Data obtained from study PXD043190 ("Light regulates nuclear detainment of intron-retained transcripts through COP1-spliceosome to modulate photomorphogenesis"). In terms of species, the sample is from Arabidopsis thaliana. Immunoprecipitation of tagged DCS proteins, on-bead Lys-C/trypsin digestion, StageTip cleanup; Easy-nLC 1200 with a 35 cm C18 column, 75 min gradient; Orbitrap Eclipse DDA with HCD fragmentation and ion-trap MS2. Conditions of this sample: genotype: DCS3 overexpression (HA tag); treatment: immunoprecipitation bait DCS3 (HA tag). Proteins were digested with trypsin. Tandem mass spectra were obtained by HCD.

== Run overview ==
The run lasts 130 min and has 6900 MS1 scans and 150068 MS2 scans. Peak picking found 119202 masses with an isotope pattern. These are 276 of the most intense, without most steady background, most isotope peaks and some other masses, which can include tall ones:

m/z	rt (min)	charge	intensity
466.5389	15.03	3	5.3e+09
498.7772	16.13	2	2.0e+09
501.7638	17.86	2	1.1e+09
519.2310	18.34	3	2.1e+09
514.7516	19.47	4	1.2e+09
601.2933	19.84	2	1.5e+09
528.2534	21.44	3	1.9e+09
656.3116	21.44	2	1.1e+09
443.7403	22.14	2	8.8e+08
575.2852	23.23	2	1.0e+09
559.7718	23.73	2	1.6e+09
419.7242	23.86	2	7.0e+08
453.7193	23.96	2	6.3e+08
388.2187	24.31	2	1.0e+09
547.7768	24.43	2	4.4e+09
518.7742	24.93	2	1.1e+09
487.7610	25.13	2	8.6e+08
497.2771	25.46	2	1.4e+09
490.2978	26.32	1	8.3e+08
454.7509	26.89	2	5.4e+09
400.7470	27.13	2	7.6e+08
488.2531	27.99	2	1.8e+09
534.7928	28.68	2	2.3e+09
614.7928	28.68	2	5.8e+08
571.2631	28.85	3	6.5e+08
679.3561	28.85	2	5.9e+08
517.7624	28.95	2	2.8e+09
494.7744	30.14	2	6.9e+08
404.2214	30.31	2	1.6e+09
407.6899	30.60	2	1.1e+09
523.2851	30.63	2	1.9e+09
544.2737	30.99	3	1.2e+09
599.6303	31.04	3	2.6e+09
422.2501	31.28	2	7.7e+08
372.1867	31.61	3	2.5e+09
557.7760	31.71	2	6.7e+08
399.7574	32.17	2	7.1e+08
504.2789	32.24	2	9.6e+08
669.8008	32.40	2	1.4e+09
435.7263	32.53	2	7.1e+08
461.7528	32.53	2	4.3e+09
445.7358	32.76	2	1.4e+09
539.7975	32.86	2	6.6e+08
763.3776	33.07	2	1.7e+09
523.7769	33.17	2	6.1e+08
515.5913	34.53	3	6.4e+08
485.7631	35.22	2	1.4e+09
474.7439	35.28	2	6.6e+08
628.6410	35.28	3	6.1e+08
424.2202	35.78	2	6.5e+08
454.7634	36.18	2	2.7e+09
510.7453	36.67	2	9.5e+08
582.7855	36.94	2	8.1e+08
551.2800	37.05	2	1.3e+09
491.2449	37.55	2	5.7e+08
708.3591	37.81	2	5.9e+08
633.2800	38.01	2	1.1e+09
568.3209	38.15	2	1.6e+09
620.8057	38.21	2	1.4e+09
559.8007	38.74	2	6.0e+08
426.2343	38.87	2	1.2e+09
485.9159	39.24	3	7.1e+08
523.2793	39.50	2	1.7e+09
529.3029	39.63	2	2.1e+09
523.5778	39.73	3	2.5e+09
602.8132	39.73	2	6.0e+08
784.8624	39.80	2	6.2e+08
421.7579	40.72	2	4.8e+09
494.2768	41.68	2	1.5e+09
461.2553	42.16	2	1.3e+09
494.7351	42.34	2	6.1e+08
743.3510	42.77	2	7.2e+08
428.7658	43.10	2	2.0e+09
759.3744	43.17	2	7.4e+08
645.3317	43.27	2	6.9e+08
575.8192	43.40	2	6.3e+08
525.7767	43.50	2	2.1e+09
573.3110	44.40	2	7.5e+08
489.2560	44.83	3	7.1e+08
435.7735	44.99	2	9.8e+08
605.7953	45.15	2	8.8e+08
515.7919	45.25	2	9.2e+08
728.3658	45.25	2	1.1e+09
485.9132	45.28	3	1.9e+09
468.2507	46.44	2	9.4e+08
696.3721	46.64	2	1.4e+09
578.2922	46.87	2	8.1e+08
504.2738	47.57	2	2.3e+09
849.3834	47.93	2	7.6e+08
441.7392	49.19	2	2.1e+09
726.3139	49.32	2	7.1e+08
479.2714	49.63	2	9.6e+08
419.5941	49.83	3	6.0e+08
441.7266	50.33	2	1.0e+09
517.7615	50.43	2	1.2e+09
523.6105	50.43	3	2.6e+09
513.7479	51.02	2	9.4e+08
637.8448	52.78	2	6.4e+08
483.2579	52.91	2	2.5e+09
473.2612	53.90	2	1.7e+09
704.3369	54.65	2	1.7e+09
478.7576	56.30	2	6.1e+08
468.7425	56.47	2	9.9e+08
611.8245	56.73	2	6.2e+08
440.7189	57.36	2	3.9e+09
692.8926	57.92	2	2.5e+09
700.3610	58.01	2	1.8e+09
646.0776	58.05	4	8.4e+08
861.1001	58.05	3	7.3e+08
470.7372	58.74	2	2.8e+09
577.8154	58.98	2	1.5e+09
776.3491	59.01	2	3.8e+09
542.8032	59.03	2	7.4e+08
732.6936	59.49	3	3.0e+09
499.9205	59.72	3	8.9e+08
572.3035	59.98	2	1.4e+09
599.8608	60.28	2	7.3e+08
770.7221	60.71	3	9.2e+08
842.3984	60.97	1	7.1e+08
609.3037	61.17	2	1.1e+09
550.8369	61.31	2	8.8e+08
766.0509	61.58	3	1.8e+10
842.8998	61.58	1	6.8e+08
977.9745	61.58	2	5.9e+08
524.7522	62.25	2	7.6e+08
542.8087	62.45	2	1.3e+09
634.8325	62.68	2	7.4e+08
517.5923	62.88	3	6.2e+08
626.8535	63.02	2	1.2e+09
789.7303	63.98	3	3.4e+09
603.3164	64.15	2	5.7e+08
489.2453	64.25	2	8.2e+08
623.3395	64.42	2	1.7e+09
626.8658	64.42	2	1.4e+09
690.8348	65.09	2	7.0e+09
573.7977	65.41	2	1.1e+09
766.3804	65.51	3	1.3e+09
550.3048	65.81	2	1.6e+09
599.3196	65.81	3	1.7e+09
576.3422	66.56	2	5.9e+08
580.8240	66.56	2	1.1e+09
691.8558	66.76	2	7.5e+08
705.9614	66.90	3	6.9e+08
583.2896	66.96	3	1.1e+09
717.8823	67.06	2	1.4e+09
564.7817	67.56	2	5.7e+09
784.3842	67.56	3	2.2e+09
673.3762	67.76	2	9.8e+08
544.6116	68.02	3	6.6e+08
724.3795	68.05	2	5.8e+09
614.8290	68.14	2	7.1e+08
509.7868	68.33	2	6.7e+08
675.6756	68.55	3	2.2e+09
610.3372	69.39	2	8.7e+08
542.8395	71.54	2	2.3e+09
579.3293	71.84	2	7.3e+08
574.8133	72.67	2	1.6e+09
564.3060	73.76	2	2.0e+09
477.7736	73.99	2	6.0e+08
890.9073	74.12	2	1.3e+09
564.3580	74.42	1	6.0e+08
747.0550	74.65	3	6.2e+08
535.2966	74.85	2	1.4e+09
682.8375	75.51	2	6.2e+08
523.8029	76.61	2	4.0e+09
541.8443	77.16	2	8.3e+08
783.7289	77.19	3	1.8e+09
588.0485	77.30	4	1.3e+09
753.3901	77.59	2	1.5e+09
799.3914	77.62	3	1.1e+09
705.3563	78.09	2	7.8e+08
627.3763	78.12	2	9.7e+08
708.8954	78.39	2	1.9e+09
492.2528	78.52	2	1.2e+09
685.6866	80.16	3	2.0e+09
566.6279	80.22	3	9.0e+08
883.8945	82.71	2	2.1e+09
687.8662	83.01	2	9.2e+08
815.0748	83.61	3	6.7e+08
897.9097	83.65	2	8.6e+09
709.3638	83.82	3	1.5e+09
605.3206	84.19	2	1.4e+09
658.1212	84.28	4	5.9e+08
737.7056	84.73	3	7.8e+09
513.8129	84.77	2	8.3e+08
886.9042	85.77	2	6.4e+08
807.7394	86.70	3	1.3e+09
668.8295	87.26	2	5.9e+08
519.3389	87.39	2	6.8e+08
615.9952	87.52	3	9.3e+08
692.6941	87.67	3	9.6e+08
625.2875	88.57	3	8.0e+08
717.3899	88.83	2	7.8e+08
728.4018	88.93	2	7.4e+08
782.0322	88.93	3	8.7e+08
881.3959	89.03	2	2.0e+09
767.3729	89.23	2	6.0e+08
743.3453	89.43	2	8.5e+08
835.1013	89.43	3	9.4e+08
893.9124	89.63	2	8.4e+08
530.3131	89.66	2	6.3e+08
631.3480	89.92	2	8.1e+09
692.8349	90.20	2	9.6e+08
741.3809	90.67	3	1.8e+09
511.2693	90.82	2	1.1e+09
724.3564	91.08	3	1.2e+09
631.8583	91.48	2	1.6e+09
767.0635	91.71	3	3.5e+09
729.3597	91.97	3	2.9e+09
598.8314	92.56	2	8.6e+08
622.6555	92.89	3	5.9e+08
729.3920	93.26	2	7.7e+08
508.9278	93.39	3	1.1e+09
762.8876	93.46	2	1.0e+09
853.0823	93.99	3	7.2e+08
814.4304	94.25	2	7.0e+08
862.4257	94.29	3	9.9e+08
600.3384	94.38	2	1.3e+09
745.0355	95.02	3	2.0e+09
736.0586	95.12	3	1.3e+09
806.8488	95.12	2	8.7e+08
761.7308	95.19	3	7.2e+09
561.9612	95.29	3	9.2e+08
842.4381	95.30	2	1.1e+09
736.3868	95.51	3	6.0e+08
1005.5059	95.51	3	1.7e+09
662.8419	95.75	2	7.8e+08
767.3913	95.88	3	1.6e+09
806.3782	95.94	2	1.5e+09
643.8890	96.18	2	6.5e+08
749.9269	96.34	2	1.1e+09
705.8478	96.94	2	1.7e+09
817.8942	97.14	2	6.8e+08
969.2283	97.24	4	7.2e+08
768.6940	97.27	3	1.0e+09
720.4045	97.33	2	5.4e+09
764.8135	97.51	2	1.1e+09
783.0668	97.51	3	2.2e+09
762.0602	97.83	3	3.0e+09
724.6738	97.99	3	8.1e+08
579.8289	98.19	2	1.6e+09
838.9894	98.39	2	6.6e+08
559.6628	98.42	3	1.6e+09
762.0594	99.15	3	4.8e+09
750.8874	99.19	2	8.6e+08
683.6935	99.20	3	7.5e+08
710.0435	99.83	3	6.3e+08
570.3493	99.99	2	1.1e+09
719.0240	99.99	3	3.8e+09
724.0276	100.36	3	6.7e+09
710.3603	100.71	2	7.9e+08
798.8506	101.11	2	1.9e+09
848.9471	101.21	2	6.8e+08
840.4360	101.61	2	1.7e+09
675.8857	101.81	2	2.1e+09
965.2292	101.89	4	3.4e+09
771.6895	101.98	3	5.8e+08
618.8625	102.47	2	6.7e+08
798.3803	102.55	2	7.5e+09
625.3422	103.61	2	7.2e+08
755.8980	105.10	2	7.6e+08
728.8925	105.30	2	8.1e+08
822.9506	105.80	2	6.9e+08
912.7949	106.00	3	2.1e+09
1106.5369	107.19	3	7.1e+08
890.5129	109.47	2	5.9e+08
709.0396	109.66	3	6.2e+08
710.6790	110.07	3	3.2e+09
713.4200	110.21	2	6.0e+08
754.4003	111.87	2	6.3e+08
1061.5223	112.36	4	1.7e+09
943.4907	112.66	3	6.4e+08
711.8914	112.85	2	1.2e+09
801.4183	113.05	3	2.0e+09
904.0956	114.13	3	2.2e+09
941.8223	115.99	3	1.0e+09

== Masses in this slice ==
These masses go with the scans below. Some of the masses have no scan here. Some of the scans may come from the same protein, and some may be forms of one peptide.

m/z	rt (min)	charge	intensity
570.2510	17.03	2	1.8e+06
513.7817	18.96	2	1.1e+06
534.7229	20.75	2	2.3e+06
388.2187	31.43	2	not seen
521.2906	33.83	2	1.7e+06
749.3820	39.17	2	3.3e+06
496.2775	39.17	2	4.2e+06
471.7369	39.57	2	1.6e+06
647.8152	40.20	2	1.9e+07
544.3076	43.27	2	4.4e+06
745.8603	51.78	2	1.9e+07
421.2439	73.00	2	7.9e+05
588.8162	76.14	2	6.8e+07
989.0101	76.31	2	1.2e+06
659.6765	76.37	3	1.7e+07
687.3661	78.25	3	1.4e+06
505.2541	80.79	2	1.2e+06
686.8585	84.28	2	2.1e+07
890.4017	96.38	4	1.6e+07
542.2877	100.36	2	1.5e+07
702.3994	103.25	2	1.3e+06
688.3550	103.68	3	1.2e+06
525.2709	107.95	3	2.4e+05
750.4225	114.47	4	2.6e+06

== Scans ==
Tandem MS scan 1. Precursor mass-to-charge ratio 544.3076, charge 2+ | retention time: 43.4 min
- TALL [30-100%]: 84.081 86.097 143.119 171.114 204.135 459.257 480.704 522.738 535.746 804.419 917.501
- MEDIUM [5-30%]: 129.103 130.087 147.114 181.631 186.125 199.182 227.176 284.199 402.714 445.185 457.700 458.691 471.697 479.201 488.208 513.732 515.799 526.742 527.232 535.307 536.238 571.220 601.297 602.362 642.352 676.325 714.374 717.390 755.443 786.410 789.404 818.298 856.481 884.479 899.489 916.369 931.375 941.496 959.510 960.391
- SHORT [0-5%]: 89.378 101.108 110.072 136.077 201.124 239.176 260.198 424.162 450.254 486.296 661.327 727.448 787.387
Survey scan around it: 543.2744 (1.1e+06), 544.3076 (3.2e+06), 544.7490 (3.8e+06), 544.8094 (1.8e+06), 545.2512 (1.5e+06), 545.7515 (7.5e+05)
Labelled peaks: 147.114 is y1 +K, 204.135 is y2 +G, 602.362 is y5 +RLE, 717.390 is y6 +D, 804.419 is y7 +S, 402.714 is y7(2+), 917.501 is y8 +L, 459.257 is y8(2+), 515.799 is y9(2+) +L, 171.114 is b2 +GL, 284.199 is b3 +L, 642.352 is b6 +SDR, 755.443 is b7 +L, 884.479 is b8 +E, 941.496 is b9 +G, 129.103 is y1-18, 130.087 is y1-17, 186.125 is y2-18, 786.410 is y7-18, 787.387 is y7-17, 899.489 is y8-18, 450.254 is y8-18(2+), 143.119 is a2, 727.448 is a7, 535.307 is precursor-18(2+), 199.182 is internal LL-28, 201.124 is internal LS, 227.176 is internal LL, 84.081 is Imm-K-17, 86.097 is Imm-L/I, 101.108 is Imm-K
Ranking:
* GLLSDRLEGK, near certain, 99%

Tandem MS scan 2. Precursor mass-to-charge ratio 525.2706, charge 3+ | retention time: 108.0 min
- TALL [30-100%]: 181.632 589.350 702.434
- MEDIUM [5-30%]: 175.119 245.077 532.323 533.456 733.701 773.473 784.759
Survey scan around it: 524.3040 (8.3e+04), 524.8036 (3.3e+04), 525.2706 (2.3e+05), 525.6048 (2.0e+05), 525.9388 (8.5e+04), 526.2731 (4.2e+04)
Labelled peaks: 175.119 is y1 +R, 532.323 is y4 +MIL, 589.350 is y5 +G, 702.434 is y6 +L, 773.473 is y7 +A, 245.077 is internal DE
Ranking:
* NAAASAADEALGMILR, very likely, 90%

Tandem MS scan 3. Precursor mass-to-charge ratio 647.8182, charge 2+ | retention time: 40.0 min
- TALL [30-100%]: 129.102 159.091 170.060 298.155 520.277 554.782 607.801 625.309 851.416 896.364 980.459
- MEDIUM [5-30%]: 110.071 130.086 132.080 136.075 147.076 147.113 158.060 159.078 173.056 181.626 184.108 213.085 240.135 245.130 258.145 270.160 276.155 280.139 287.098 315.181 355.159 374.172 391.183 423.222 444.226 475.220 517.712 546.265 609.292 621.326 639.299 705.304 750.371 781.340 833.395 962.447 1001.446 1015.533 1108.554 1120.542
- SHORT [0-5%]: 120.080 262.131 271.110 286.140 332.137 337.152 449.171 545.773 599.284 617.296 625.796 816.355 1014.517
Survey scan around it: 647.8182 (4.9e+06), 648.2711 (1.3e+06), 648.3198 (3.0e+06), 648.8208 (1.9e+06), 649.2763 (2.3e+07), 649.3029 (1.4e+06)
Labelled peaks: 147.113 is y1 +K, 276.155 is y2 +E, 423.222 is y3 +F, 520.277 is y4 +P, 621.326 is y5 +T, 750.371 is y6 +E, 851.416 is y7 +T, 980.459 is y8 +E, 1108.554 is y9 +K, 554.782 is y9(2+), 315.181 is b2 +WK, 444.226 is b3 +E, 129.102 is y1-18, 130.086 is y1-17, 258.145 is y2-18, 833.395 is y7-18, 962.447 is y8-18, 545.773 is y9-18(2+), 546.265 is y9-17(2+), 298.155 is b2-17, 639.299 is precursor-17(2+), 245.130 is internal PF, 374.172 is internal PFE, 475.220 is internal ETPF, 120.080 is Imm-F, 159.091 is Imm-W
Ranking:
* WKETETPFEK, near certain, 99%

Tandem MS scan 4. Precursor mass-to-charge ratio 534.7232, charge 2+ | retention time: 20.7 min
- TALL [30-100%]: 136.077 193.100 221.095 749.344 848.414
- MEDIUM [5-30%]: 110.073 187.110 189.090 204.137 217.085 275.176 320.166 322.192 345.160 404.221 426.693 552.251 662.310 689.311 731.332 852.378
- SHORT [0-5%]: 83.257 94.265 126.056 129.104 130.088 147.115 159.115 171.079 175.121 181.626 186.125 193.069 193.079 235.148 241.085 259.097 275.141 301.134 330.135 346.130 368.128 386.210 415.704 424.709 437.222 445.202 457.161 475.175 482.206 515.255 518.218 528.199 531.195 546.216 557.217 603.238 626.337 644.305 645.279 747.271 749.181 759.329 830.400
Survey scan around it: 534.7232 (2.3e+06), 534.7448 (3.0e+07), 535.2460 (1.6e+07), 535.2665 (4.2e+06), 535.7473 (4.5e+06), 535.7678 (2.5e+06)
Labelled peaks: nothing assigned
Ranking: no confident match

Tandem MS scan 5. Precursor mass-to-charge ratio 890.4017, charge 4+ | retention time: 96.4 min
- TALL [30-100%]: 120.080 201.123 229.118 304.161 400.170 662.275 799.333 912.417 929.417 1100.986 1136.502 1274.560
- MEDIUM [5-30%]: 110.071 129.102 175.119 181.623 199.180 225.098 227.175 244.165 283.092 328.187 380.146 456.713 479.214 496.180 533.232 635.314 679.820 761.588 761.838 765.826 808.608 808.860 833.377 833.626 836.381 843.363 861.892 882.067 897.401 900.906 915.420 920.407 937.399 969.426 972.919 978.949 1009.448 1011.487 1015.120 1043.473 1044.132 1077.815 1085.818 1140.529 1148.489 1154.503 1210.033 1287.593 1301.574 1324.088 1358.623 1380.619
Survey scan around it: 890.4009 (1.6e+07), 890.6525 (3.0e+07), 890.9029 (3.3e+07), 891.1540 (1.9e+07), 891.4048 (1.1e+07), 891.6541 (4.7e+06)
Labelled peaks: 175.119 is y1 +R, 304.161 is y2 +E, 533.232 is y4 +ND, 662.275 is y5 +E, 799.333 is y6 +H, 400.170 is y6(2+), 912.417 is y7 +L, 456.713 is y7(2+), 1011.487 is y8 +V, 1140.529 is y9 +E, 1287.593 is y10 +F, 1358.623 is y11 +A, 679.820 is y11(2+), 882.067 is y23(3+), 920.407 is y24(3+) +D, 969.426 is y25(3+) +F, 1015.120 is y26(3+) +H, 1044.132 is y27(3+) +S, 1077.815 is y28(3+) +T, 808.608 is y28(4+), 833.377 is y29(4+) +V, 229.118 is b2 +DL, 328.187 is b3 +V, 915.420 is b8, 836.381 is b15(2+), 900.906 is b16(2+) +E, 929.417 is b17(2+) +G, 978.949 is b18(2+) +V, 1043.473 is b19(2+) +E, 1100.986 is b20(2+) +D, 1136.502 is b21(2+) +A, 1210.033 is b22(2+) +F, 1274.560 is b23(2+) +E, 1324.088 is b24(2+) +V, 1085.818 is b29(3+), 635.314 is b6-18, 201.123 is a2, 225.098 is internal SH, 496.180 is internal HEND, 110.071 is Imm-H, 120.080 is Imm-F, 808.860 is y28(4+) M+1, 833.626 is y29(4+) M+1
Ranking:
* DLVTSHFDSGRPTEEEGVEDAFEVLHENDER, near certain, 99%

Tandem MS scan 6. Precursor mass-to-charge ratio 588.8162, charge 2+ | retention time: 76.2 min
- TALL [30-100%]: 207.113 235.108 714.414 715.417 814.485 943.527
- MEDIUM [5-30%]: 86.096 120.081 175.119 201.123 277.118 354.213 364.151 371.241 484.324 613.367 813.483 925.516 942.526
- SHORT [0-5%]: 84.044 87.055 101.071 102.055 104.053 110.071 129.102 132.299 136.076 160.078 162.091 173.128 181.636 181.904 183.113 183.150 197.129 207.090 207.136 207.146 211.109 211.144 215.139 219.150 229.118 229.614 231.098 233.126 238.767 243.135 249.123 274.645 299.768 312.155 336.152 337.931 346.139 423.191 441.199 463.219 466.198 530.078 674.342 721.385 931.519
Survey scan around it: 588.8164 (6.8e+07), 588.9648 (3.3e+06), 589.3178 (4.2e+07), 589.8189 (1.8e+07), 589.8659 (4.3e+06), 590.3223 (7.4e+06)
Labelled peaks: 175.119 is y1 +R, 371.241 is y3 +PV, 484.324 is y4 +L, 613.367 is y5 +E, 714.414 is y6 +T, 813.483 is y7 +V, 942.526 is y8 +E, 235.108 is b2 +SF, 364.151 is b3 +E, 463.219 is b4 +V, 354.213 is y3-17, 346.139 is b3-18, 207.113 is a2, 336.152 is a3, 173.128 is internal VT-28, 183.113 is internal VT-18, 183.150 is internal LP-28, 197.129 is internal PV, 201.123 is internal VT, 211.109 is internal EV-18, 211.144 is internal LP, 215.139 is internal EL-28, 229.118 is internal EV, 231.098 is internal TE, 243.135 is internal EL, 249.123 is internal FE-28, 277.118 is internal FE, 84.044 is Imm-E-18, 86.096 is Imm-L/I, 102.055 is Imm-E, 120.081 is Imm-F
Ranking:
* SFEVTELPVR, near certain, 99%

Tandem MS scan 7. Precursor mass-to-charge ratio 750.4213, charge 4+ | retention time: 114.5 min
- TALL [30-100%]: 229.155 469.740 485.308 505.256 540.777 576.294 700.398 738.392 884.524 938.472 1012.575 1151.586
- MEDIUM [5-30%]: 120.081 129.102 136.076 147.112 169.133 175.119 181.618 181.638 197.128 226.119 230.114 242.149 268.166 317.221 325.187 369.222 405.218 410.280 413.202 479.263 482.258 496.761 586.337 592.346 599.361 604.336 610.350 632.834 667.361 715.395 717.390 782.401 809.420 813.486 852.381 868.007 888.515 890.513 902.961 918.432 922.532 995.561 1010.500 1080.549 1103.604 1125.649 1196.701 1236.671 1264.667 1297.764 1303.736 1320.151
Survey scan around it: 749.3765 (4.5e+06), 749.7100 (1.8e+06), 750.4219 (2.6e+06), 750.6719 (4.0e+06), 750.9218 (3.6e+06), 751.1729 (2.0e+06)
Labelled peaks: 147.112 is y1 +K, 317.221 is y3 +GL, 485.308 is y5 +PA, 599.361 is y6 +N, 700.398 is y7 +T, 813.486 is y8 +L, 884.524 is y9 +A, 1012.575 is y10 +Q, 1125.649 is y11 +L, 1196.701 is y12 +A, 1297.764 is y13 +T, 868.007 is y18(2+), 667.361 is b6, 738.392 is b7 +A, 809.420 is b8 +A, 405.218 is b8(2+), 938.472 is b9 +E, 469.740 is b9(2+), 505.256 is b10(2+) +A, 1080.549 is b11 +A, 540.777 is b11(2+), 1151.586 is b12 +A, 576.294 is b12(2+), 1264.667 is b13 +L, 632.834 is b13(2+), 129.102 is y1-18, 995.561 is y10-17, 1236.671 is a13, 169.133 is internal PV-28, 197.128 is internal PV, 226.119 is internal PQ, 242.149 is internal LQ, 268.166 is internal PVA, 325.187 is internal PVAG
Ranking:
* RPQEVGAAEAAALPVAGLTALQALTNPAGLK, near certain, 99%

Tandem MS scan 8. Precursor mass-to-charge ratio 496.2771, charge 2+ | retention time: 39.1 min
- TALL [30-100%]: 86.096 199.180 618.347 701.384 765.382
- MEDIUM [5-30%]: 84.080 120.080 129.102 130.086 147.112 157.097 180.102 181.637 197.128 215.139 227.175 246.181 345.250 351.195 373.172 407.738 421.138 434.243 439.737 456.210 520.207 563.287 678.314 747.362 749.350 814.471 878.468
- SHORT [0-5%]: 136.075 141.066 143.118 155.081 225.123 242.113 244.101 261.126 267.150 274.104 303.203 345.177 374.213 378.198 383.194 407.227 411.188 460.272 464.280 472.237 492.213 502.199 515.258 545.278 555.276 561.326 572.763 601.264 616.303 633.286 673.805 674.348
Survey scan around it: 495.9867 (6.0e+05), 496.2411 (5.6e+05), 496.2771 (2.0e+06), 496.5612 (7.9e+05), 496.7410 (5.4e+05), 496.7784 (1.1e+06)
Labelled peaks: 147.112 is y1 +K, 246.181 is y2 +V, 345.250 is y3 +V, 460.272 is y4 +D, 561.326 is y5 +T, 618.347 is y6 +G, 765.382 is y7 +M(ox), 383.194 is y7(2+), 878.468 is y8 +L, 439.737 is y8(2+), 227.175 is b2 +IL, 374.213 is b3 +M(ox), 129.102 is y1-18, 130.086 is y1-17, 701.384 is y7-64, 351.195 is y7-64(2+), 814.471 is y8-64, 407.738 is y8-64(2+), 199.180 is a2, 464.280 is precursor-64(2+), 261.126 is internal LM(ox), 274.104 is internal GTD, 373.172 is internal GTDV, 421.138 is internal M(ox)GTD, 84.080 is Imm-K-17, 86.096 is Imm-L/I
Ranking:
* ILM(ox)GTDVVK, near certain, 99%

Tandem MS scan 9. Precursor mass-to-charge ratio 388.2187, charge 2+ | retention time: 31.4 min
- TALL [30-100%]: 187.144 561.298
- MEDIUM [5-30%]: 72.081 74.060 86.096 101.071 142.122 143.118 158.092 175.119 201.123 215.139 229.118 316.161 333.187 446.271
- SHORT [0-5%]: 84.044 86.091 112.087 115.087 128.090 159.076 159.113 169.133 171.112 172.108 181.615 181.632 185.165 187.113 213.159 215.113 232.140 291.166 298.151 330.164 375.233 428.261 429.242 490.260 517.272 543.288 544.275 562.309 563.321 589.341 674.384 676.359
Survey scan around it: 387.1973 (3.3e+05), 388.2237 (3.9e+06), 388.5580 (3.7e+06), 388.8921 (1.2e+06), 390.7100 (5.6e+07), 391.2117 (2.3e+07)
Labelled peaks: 175.119 is y1 +R, 232.140 is y2 +G, 333.187 is y3 +T, 446.271 is y4 +L, 561.298 is y5 +D, 674.384 is y6 +I, 215.139 is b2 +TI, 330.164 is b3 +D, 158.092 is y1-17, 215.113 is y2-17, 316.161 is y3-17, 428.261 is y4-18, 429.242 is y4-17, 543.288 is y5-18, 544.275 is y5-17, 74.060 is a1, 187.144 is a2, 159.076 is internal TG, 201.123 is internal ID-28, 229.118 is internal ID, 86.096 is Imm-L/I, 112.087 is Imm-R-17
Ranking:
* TIDLTGR, near certain, 99%

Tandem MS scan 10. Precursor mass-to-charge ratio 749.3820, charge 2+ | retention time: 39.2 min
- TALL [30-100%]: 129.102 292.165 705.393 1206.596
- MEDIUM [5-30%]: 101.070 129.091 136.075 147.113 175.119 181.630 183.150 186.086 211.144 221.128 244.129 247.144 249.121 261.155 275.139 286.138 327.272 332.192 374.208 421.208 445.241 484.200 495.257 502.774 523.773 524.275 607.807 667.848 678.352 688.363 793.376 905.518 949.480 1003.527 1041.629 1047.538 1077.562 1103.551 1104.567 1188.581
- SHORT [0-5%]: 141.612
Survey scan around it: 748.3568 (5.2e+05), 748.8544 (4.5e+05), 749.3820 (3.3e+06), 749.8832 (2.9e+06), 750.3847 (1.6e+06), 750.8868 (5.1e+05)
Labelled peaks: 147.113 is y1 +K, 261.155 is y2 +N, 332.192 is y3 +A, 495.257 is y4 +Y, 705.393 is y6 +PL, 905.518 is y8 +TV, 1077.562 is y10 +GD, 1206.596 is y11 +E, 667.848 is y12(2+) +K, 292.165 is b2 +YK, 421.208 is b3 +E, 793.376 is b7, 129.102 is y1-18, 244.129 is y2-17, 688.363 is y6-17, 1188.581 is y11-18, 275.139 is b2-17, 183.150 is internal PL-28, 186.086 is internal AN, 211.144 is internal PL, 374.208 is internal PLY, 445.241 is internal PLYA, 136.075 is Imm-Y
Ranking:
* YKEGDTVPLYANK, near certain, 99%

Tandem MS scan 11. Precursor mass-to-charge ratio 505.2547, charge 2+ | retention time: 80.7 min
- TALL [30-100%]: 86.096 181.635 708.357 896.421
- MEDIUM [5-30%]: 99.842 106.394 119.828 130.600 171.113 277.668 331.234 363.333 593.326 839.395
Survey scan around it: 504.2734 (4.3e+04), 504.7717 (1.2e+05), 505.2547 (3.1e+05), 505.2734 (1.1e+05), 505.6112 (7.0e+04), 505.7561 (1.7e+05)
Labelled peaks: 331.234 is y3 +ALK, 593.326 is y5 +FD, 708.357 is y6 +D, 839.395 is y7 +M, 896.421 is y8 +G, 171.113 is b2 +LG, 86.096 is Imm-L/I
Ranking:
* LGMDFDALK, near certain, 99%

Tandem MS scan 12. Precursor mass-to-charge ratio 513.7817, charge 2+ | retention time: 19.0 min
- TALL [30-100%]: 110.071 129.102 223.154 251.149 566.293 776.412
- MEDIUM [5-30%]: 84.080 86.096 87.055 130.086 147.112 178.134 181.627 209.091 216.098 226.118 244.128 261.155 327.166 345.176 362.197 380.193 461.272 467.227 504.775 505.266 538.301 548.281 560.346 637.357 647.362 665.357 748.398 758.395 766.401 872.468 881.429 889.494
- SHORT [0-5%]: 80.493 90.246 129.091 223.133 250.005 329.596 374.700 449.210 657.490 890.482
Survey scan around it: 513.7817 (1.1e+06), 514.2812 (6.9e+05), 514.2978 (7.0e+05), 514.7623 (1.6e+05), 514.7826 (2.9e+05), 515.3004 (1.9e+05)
Labelled peaks: 147.112 is y1 +K, 261.155 is y2 +N, 362.197 is y3 +T, 461.272 is y4 +V, 647.362 is y6 +VS, 380.193 is b3 +EIH, 566.293 is b5 +VS, 665.357 is b6 +V, 766.401 is b7 +T, 129.102 is y1-18, 130.086 is y1-17, 244.128 is y2-17, 345.176 is y3-17, 548.281 is b5-18, 748.398 is b7-18, 374.700 is b7-18(2+), 504.775 is precursor-18(2+), 505.266 is precursor-17(2+), 216.098 is internal TN, 223.154 is internal IH-28, 251.149 is internal IH, 84.080 is Imm-K-17, 86.096 is Imm-L/I, 87.055 is Imm-N, 110.071 is Imm-H
Ranking:
* EIHVSVTNK, likely, 70%
* EIHSVVTNK, long shot, 30%
The order of two neighbouring residues is in doubt.

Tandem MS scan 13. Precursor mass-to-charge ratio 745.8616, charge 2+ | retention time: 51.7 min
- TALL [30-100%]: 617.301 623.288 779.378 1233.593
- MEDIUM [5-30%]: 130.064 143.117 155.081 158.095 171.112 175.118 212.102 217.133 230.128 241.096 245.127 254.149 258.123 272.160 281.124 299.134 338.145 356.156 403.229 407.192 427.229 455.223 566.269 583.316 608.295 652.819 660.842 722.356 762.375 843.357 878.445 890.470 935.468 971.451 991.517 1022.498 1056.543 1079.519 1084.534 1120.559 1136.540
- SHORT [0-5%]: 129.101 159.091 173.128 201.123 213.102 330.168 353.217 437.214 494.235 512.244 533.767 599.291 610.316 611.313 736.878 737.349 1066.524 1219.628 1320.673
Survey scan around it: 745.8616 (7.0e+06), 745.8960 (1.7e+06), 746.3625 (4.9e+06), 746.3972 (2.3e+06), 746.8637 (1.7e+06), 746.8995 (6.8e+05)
Labelled peaks: 175.118 is y1 +R, 566.269 is y6, 623.288 is y7 +G, 722.356 is y8 +V, 779.378 is y9 +G, 878.445 is y10 +V, 935.468 is y11 +G, 1022.498 is y12 +S, 1079.519 is y13 +G, 1136.540 is y14 +G, 1233.593 is y15 +P, 617.301 is y15(2+), 652.819 is y16(2+) +A, 258.123 is b2 +WA, 608.295 is y15-18(2+), 230.128 is a2, 737.349 is precursor-17(2+), 155.081 is internal PG, 212.102 is internal PGG, 299.134 is internal PGGS, 356.156 is internal PGGSG, 455.223 is internal PGGSGV, 159.091 is Imm-W
Ranking:
* WAPGGSGVGVGGGGGYR, near certain, 99%
Probably co-isolated: AVTVETKPFDVER (2+), giving 171.112 is b2, 272.160 is b3, 403.229 is y3, 762.375 is y6, 890.470 is y7, 991.517 is y8, 1120.559 is y9, 1219.628 is y10, 1320.673 is y11

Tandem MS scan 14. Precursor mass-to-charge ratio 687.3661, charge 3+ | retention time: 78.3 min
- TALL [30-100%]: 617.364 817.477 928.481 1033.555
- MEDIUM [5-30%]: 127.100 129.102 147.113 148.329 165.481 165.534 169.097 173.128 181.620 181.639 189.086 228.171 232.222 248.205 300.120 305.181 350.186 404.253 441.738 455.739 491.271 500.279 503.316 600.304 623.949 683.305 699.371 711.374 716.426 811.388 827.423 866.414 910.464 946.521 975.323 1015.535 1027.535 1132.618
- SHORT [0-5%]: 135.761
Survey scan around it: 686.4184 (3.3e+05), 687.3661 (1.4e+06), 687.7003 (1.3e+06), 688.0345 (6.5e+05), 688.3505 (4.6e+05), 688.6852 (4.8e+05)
Labelled peaks: 147.113 is y1 +K, 305.181 is y3 +AS, 404.253 is y4 +V, 503.316 is y5 +V, 617.364 is y6 +N, 716.426 is y7 +V, 817.477 is y8 +T, 946.521 is y9 +E, 1033.555 is y10 +S, 1132.618 is y11 +V, 228.171 is b2 +VK, 699.371 is b7, 350.186 is b7(2+), 827.423 is b8 +Q, 928.481 is b9 +T, 1027.535 is b10 +V, 129.102 is y1-18, 1015.535 is y10-18, 910.464 is b9-18, 455.739 is b9-18(2+)
Ranking:
* VKEGGLDQTVSETVNVVASK, near certain, 99%

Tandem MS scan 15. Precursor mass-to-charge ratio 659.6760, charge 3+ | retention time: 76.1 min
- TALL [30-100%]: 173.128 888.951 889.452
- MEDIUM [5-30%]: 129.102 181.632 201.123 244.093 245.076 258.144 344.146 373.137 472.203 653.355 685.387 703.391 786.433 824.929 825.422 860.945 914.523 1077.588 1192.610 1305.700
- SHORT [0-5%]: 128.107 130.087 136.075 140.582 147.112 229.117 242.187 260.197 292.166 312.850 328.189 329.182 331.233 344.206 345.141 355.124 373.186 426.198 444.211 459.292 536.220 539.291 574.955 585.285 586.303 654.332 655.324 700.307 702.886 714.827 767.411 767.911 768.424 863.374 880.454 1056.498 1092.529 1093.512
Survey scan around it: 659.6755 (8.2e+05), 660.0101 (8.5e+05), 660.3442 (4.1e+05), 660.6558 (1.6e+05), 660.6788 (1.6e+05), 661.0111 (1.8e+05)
Labelled peaks: 147.112 is y1 +K, 260.197 is y2 +L, 331.233 is y3 +A, 459.292 is y5 +GA, 685.387 is y7 +PE, 786.433 is y8 +T, 914.523 is y9 +K, 1077.588 is y10 +Y, 1192.610 is y11 +D, 1305.700 is y12 +L, 653.355 is y12(2+), 702.886 is y13(2+) +V, 767.411 is y14(2+) +E, 824.929 is y15(2+) +D, 888.951 is y17(2+) +GA, 201.123 is b2 +SL, 258.144 is b3 +G, 329.182 is b4 +A, 444.211 is b5 +D, 129.102 is y1-18, 130.087 is y1-17, 242.187 is y2-18, 768.424 is y8-18, 426.198 is b5-18, 173.128 is a2, 229.117 is internal EV, 244.093 is internal GAD, 245.076 is internal DE, 292.166 is internal YK, 344.146 is internal DEV, 373.137 is internal GADE, 136.075 is Imm-Y, 767.911 is y14(2+) M+1, 889.452 is y17(2+) M+1
Ranking:
* SLGADEVLDYKTPEGAALK, near certain, 99%

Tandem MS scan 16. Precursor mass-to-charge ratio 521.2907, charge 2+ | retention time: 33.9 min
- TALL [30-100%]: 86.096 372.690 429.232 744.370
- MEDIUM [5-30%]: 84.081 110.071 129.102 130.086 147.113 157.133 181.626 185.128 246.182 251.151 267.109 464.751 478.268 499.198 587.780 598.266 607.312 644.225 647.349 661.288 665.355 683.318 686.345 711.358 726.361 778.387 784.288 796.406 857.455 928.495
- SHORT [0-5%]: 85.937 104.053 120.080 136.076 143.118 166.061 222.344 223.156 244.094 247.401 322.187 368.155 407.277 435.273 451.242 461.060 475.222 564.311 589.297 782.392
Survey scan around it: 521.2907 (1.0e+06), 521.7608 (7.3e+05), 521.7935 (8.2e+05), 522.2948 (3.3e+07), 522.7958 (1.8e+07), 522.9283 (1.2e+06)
Labelled peaks: 147.113 is y1 +K, 246.182 is y2 +V, 478.268 is y4 +TM, 607.312 is y5 +E, 744.370 is y6 +H, 372.690 is y6(2+), 857.455 is y7 +I, 429.232 is y7(2+), 928.495 is y8 +A, 464.751 is y8(2+), 185.128 is b2 +IA, 435.273 is b4 +IH, 564.311 is b5 +E, 665.355 is b6 +T, 796.406 is b7 +M, 129.102 is y1-18, 130.086 is y1-17, 589.297 is y5-18, 726.361 is y6-18, 647.349 is b6-18, 778.387 is b7-18, 157.133 is a2, 407.277 is a4, 223.156 is internal IH-28, 251.151 is internal IH, 267.109 is internal HE, 322.187 is internal AIH, 368.155 is internal HET, 499.198 is internal HETM, 84.081 is Imm-K-17, 86.096 is Imm-L/I, 104.053 is Imm-M, 110.071 is Imm-H
Ranking:
* IAIHETMVK, near certain, 99%

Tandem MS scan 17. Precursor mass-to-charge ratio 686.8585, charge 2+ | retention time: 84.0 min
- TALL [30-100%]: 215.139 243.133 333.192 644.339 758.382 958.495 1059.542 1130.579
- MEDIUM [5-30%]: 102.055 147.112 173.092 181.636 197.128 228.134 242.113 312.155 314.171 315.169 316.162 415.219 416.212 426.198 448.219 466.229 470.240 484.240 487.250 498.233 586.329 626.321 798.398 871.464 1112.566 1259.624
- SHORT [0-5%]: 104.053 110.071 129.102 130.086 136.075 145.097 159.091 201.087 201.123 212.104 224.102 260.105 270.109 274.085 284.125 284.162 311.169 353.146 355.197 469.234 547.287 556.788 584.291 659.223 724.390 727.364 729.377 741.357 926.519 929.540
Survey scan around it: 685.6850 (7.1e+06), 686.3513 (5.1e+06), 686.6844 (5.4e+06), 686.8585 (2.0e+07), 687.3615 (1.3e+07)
Labelled peaks: 147.112 is y1 +K, 333.192 is y2 +W, 448.219 is y3 +D, 547.287 is y4 +V, 644.339 is y5 +P, 758.382 is y6 +N, 871.464 is y7 +L, 958.495 is y8 +S, 1059.542 is y9 +T, 1130.579 is y10 +A, 1259.624 is y11 +E, 243.133 is b2 +LE, 314.171 is b3 +A, 415.219 is b4 +T, 729.377 is b7 +SLN, 129.102 is y1-18, 130.086 is y1-17, 316.162 is y2-17, 741.357 is y6-17, 1112.566 is y10-18, 556.788 is y10-18(2+), 484.240 is b5-18, 215.139 is a2, 145.097 is internal AT-28, 173.092 is internal AT, 197.128 is internal PV, 201.087 is internal EA, 201.123 is internal SL, 212.104 is internal NP, 228.134 is internal LN, 311.169 is internal NPV, 312.155 is internal PVD, 315.169 is internal SLN, 416.212 is internal TSLN, 426.198 is internal NPVD, 498.233 is internal PVDW, 102.055 is Imm-E, 159.091 is Imm-W
Ranking:
* LEATSLNPVDWK, near certain, 99%

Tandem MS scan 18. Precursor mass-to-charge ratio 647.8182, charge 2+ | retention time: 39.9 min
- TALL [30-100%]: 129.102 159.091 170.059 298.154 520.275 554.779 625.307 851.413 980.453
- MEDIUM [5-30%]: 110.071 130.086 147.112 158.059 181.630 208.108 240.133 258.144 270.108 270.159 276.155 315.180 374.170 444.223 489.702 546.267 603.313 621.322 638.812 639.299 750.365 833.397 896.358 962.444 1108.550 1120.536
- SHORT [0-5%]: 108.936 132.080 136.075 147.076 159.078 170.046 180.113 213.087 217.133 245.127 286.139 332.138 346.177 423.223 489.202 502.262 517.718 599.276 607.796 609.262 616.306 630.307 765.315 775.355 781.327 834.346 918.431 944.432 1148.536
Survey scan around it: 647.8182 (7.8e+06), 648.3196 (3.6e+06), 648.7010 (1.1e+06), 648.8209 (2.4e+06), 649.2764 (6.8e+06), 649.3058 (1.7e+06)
Same precursor as scan 3 and at about the same time. Shared peaks include scan 3's y3, y4, y5, y6, y7, y8, y9 and y9(2+).
Labelled peaks: 147.112 is y1 +K, 276.155 is y2 +E, 423.223 is y3 +F, 520.275 is y4 +P, 621.322 is y5 +T, 750.365 is y6 +E, 851.413 is y7 +T, 980.453 is y8 +E, 1108.550 is y9 +K, 554.779 is y9(2+), 315.180 is b2 +WK, 444.223 is b3 +E, 775.355 is b6 +TET, 129.102 is y1-18, 130.086 is y1-17, 258.144 is y2-18, 502.262 is y4-18, 603.313 is y5-18, 833.397 is y7-18, 962.444 is y8-18, 546.267 is y9-17(2+), 298.154 is b2-17, 638.812 is precursor-18(2+), 639.299 is precursor-17(2+), 217.133 is internal PF-28, 245.127 is internal PF, 346.177 is internal TPF, 374.170 is internal PFE, 159.091 is Imm-W
Ranking:
* WKETETPFEK, near certain, 99%

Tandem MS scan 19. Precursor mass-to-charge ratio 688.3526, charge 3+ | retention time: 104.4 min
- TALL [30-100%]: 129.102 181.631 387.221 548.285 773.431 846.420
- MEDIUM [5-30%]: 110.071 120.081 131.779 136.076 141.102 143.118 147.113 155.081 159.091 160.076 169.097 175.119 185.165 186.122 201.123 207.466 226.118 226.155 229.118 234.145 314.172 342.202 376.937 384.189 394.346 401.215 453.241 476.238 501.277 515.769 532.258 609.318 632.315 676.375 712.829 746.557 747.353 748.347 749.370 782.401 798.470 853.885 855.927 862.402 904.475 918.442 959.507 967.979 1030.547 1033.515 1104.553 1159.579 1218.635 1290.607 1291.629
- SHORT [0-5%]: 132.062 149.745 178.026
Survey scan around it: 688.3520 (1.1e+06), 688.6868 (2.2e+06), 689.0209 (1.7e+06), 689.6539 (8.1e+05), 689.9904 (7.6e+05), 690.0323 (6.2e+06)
Labelled peaks: 175.119 is y1 +R, 401.215 is y3 +PE, 548.285 is y4 +F, 676.375 is y5 +K, 773.431 is y6 +P, 387.221 is y6(2+), 904.475 is y7 +M, 1033.515 is y8 +E, 1104.553 is y9 +A, 609.318 is y10(2+) +L, 967.979 is y17(2+), 186.122 is b2 +KG, 501.277 is b5 +PAF, 632.315 is b6 +M, 747.353 is b7 +D, 846.420 is b8 +V, 959.507 is b9 +L, 1030.547 is b10 +A, 515.769 is b10(2+), 1159.579 is b11 +E, 1290.607 is b12 +M, 384.189 is y3-17, 169.097 is b2-17, 749.370 is b14-18(2+), 155.081 is internal GP, 226.118 is internal GPA, 226.155 is internal PK, 314.172 is internal LAE, 120.081 is Imm-F
Ranking:
* KGPAFMDVLAEMPKFPER, near certain, 99%

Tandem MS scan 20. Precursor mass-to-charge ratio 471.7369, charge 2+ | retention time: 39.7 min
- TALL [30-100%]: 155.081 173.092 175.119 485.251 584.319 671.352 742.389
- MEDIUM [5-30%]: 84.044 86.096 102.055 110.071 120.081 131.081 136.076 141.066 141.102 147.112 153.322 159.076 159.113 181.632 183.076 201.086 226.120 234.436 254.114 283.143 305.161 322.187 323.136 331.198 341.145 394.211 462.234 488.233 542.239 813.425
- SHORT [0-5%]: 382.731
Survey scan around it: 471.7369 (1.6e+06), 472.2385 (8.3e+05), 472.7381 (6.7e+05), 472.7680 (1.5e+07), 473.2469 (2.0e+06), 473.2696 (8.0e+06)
Labelled peaks: 175.119 is y1 +R, 322.187 is y2 +F, 485.251 is y3 +Y, 584.319 is y4 +V, 671.352 is y5 +S, 742.389 is y6 +A, 813.425 is y7 +A, 201.086 is b2 +EA, 305.161 is y2-17, 183.076 is b2-18, 254.114 is b3-18, 341.145 is b4-18, 102.055 is a1, 173.092 is a2, 131.081 is internal AS-28, 141.066 is internal AS-18, 159.076 is internal AS, 84.044 is Imm-E-18, 120.081 is Imm-F, 136.076 is Imm-Y
Ranking:
* EAASVYFR, near certain, 99%

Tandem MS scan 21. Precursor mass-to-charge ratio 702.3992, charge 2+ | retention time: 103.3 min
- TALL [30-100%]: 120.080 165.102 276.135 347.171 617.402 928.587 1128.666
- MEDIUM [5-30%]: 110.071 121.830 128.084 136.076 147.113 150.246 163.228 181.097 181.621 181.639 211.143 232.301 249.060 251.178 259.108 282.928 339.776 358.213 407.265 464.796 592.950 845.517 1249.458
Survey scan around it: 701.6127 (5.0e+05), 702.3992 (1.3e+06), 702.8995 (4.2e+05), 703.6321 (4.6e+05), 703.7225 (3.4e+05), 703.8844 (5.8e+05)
Labelled peaks: 147.113 is y1 +K, 407.265 is y3 +FL, 617.402 is y5 +PI, 928.587 is y8 +PTL, 464.796 is y8(2+), 1128.666 is y10 +AE, 276.135 is b2 +FQ, 347.171 is b3 +A, 259.108 is b2-17, 211.143 is internal LP, 358.213 is internal PIF, 120.080 is Imm-F
Ranking:
* FQAEPTLPIFLK, near certain, 99%

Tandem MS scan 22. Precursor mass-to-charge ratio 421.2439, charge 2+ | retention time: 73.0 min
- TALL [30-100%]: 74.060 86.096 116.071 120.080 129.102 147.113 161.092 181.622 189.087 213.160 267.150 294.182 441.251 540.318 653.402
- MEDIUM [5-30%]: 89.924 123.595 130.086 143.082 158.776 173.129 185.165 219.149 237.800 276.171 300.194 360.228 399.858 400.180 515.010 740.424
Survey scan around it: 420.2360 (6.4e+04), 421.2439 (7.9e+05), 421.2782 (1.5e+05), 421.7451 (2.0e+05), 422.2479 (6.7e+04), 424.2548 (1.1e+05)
Labelled peaks: 147.113 is y1 +K, 294.182 is y2 +F, 441.251 is y3 +F, 540.318 is y4 +V, 653.402 is y5 +L, 189.087 is b2 +TS, 129.102 is y1-18, 130.086 is y1-17, 276.171 is y2-18, 74.060 is a1, 161.092 is a2, 185.165 is internal LV-28, 213.160 is internal LV, 300.194 is internal SLV, 360.228 is internal LVF, 86.096 is Imm-L/I, 120.080 is Imm-F
Ranking:
* TSLVFFK, near certain, 99%

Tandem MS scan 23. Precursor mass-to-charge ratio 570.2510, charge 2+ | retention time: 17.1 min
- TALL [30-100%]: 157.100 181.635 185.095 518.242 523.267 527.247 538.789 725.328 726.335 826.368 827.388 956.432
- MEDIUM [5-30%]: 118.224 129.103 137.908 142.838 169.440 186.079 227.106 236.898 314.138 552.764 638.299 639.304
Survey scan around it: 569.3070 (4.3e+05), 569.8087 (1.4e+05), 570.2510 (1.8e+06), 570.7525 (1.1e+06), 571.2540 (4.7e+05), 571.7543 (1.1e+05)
Labelled peaks: 523.267 is y4, 638.299 is y5 +D, 725.328 is y6 +S, 826.368 is y7 +T, 185.095 is b2 +SP, 314.138 is b3 +E, 157.100 is a2
Ranking:
* SPETSDAYNR, near certain, 99%

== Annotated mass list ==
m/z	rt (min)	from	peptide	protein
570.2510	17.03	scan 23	SPETSDAYNR	MRL1
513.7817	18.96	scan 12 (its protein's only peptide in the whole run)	EIHVSVTNK (uncertain)	At3g10430, if the peptide is right (rests on one peptide)
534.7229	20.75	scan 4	unlabelled	-
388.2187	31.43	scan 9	TIDLTGR	MRL1
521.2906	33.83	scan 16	IAIHETMVK	ALPHAC-AD (or a close relative)
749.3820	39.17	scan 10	YKEGDTVPLYANK	TMN2
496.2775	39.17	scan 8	ILM(ox)GTDVVK	ALPHAC-AD (or a close relative)
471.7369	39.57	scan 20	EAASVYFR	TRAPPC8
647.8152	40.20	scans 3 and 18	WKETETPFEK	TMN2
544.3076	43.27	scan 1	GLLSDRLEGK	PDIL2-3
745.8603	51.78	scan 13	WAPGGSGVGVGGGGGYR	RH37
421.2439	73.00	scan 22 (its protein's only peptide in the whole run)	TSLVFFK	ROPGAP6 (or a close relative) (rests on one peptide)
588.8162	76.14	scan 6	SFEVTELPVR	At1g52360 (or a close relative)
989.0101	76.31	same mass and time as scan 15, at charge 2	SLGADEVLDYKTPEGAALK	CEQORH
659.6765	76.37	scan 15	SLGADEVLDYKTPEGAALK	CEQORH
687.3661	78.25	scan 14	VKEGGLDQTVSETVNVVASK	AGD7
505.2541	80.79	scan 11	LGMDFDALK	ACA10
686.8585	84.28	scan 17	LEATSLNPVDWK	CEQORH
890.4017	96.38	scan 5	DLVTSHFDSGRPTEEEGVEDAFEVLHENDER	At1g52360
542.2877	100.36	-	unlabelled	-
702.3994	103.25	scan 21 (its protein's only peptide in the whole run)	FQAEPTLPIFLK	ABCG22 (rests on one peptide)
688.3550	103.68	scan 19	KGPAFMDVLAEMPKFPER	ALPHAC-AD (or a close relative)
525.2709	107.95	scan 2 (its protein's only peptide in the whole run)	NAAASAADEALGMILR	GTD-binding domain-containing protein (A0A5S9XS04) (rests on one peptide)
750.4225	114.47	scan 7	RPQEVGAAEAAALPVAGLTALQALTNPAGLK	CEQORH

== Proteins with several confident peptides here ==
- Scans 3, 10 and 18: 2 peptides of Transmembrane 9 superfamily member 2 (TMN2, Q940S0). These scans cover residues 31-43 and 201-210 of its 592 residues.
- Scans 5 and 6: 2 peptides of Coatomer subunit beta'-2 (At1g52360, Q9C827). These scans cover residues 52-61 and 494-524 of its 926 residues. 1 of the peptides could also come from a close relative.
- Scans 7, 15 and 17: 3 peptides of Chloroplast envelope quinone oxidoreductase homolog (CEQORH, Q9SV68). These scans cover residues 40-51, 119-149 and 197-215 of its 329 residues.
- Scans 8, 16 and 19: 3 peptides of AP-2 complex subunit alpha-2 (ALPHAC-AD, Q8LPK4). These scans cover residues 280-288, 479-487 and 580-597 of its 1013 residues. Each could also come from a close relative.
- Scans 9 and 23: 2 peptides of Pentatricopeptide repeat-containing protein MRL1, chloroplastic (MRL1, Q0WLC6). These scans cover residues 400-409 and 1007-1013 of its 1089 residues.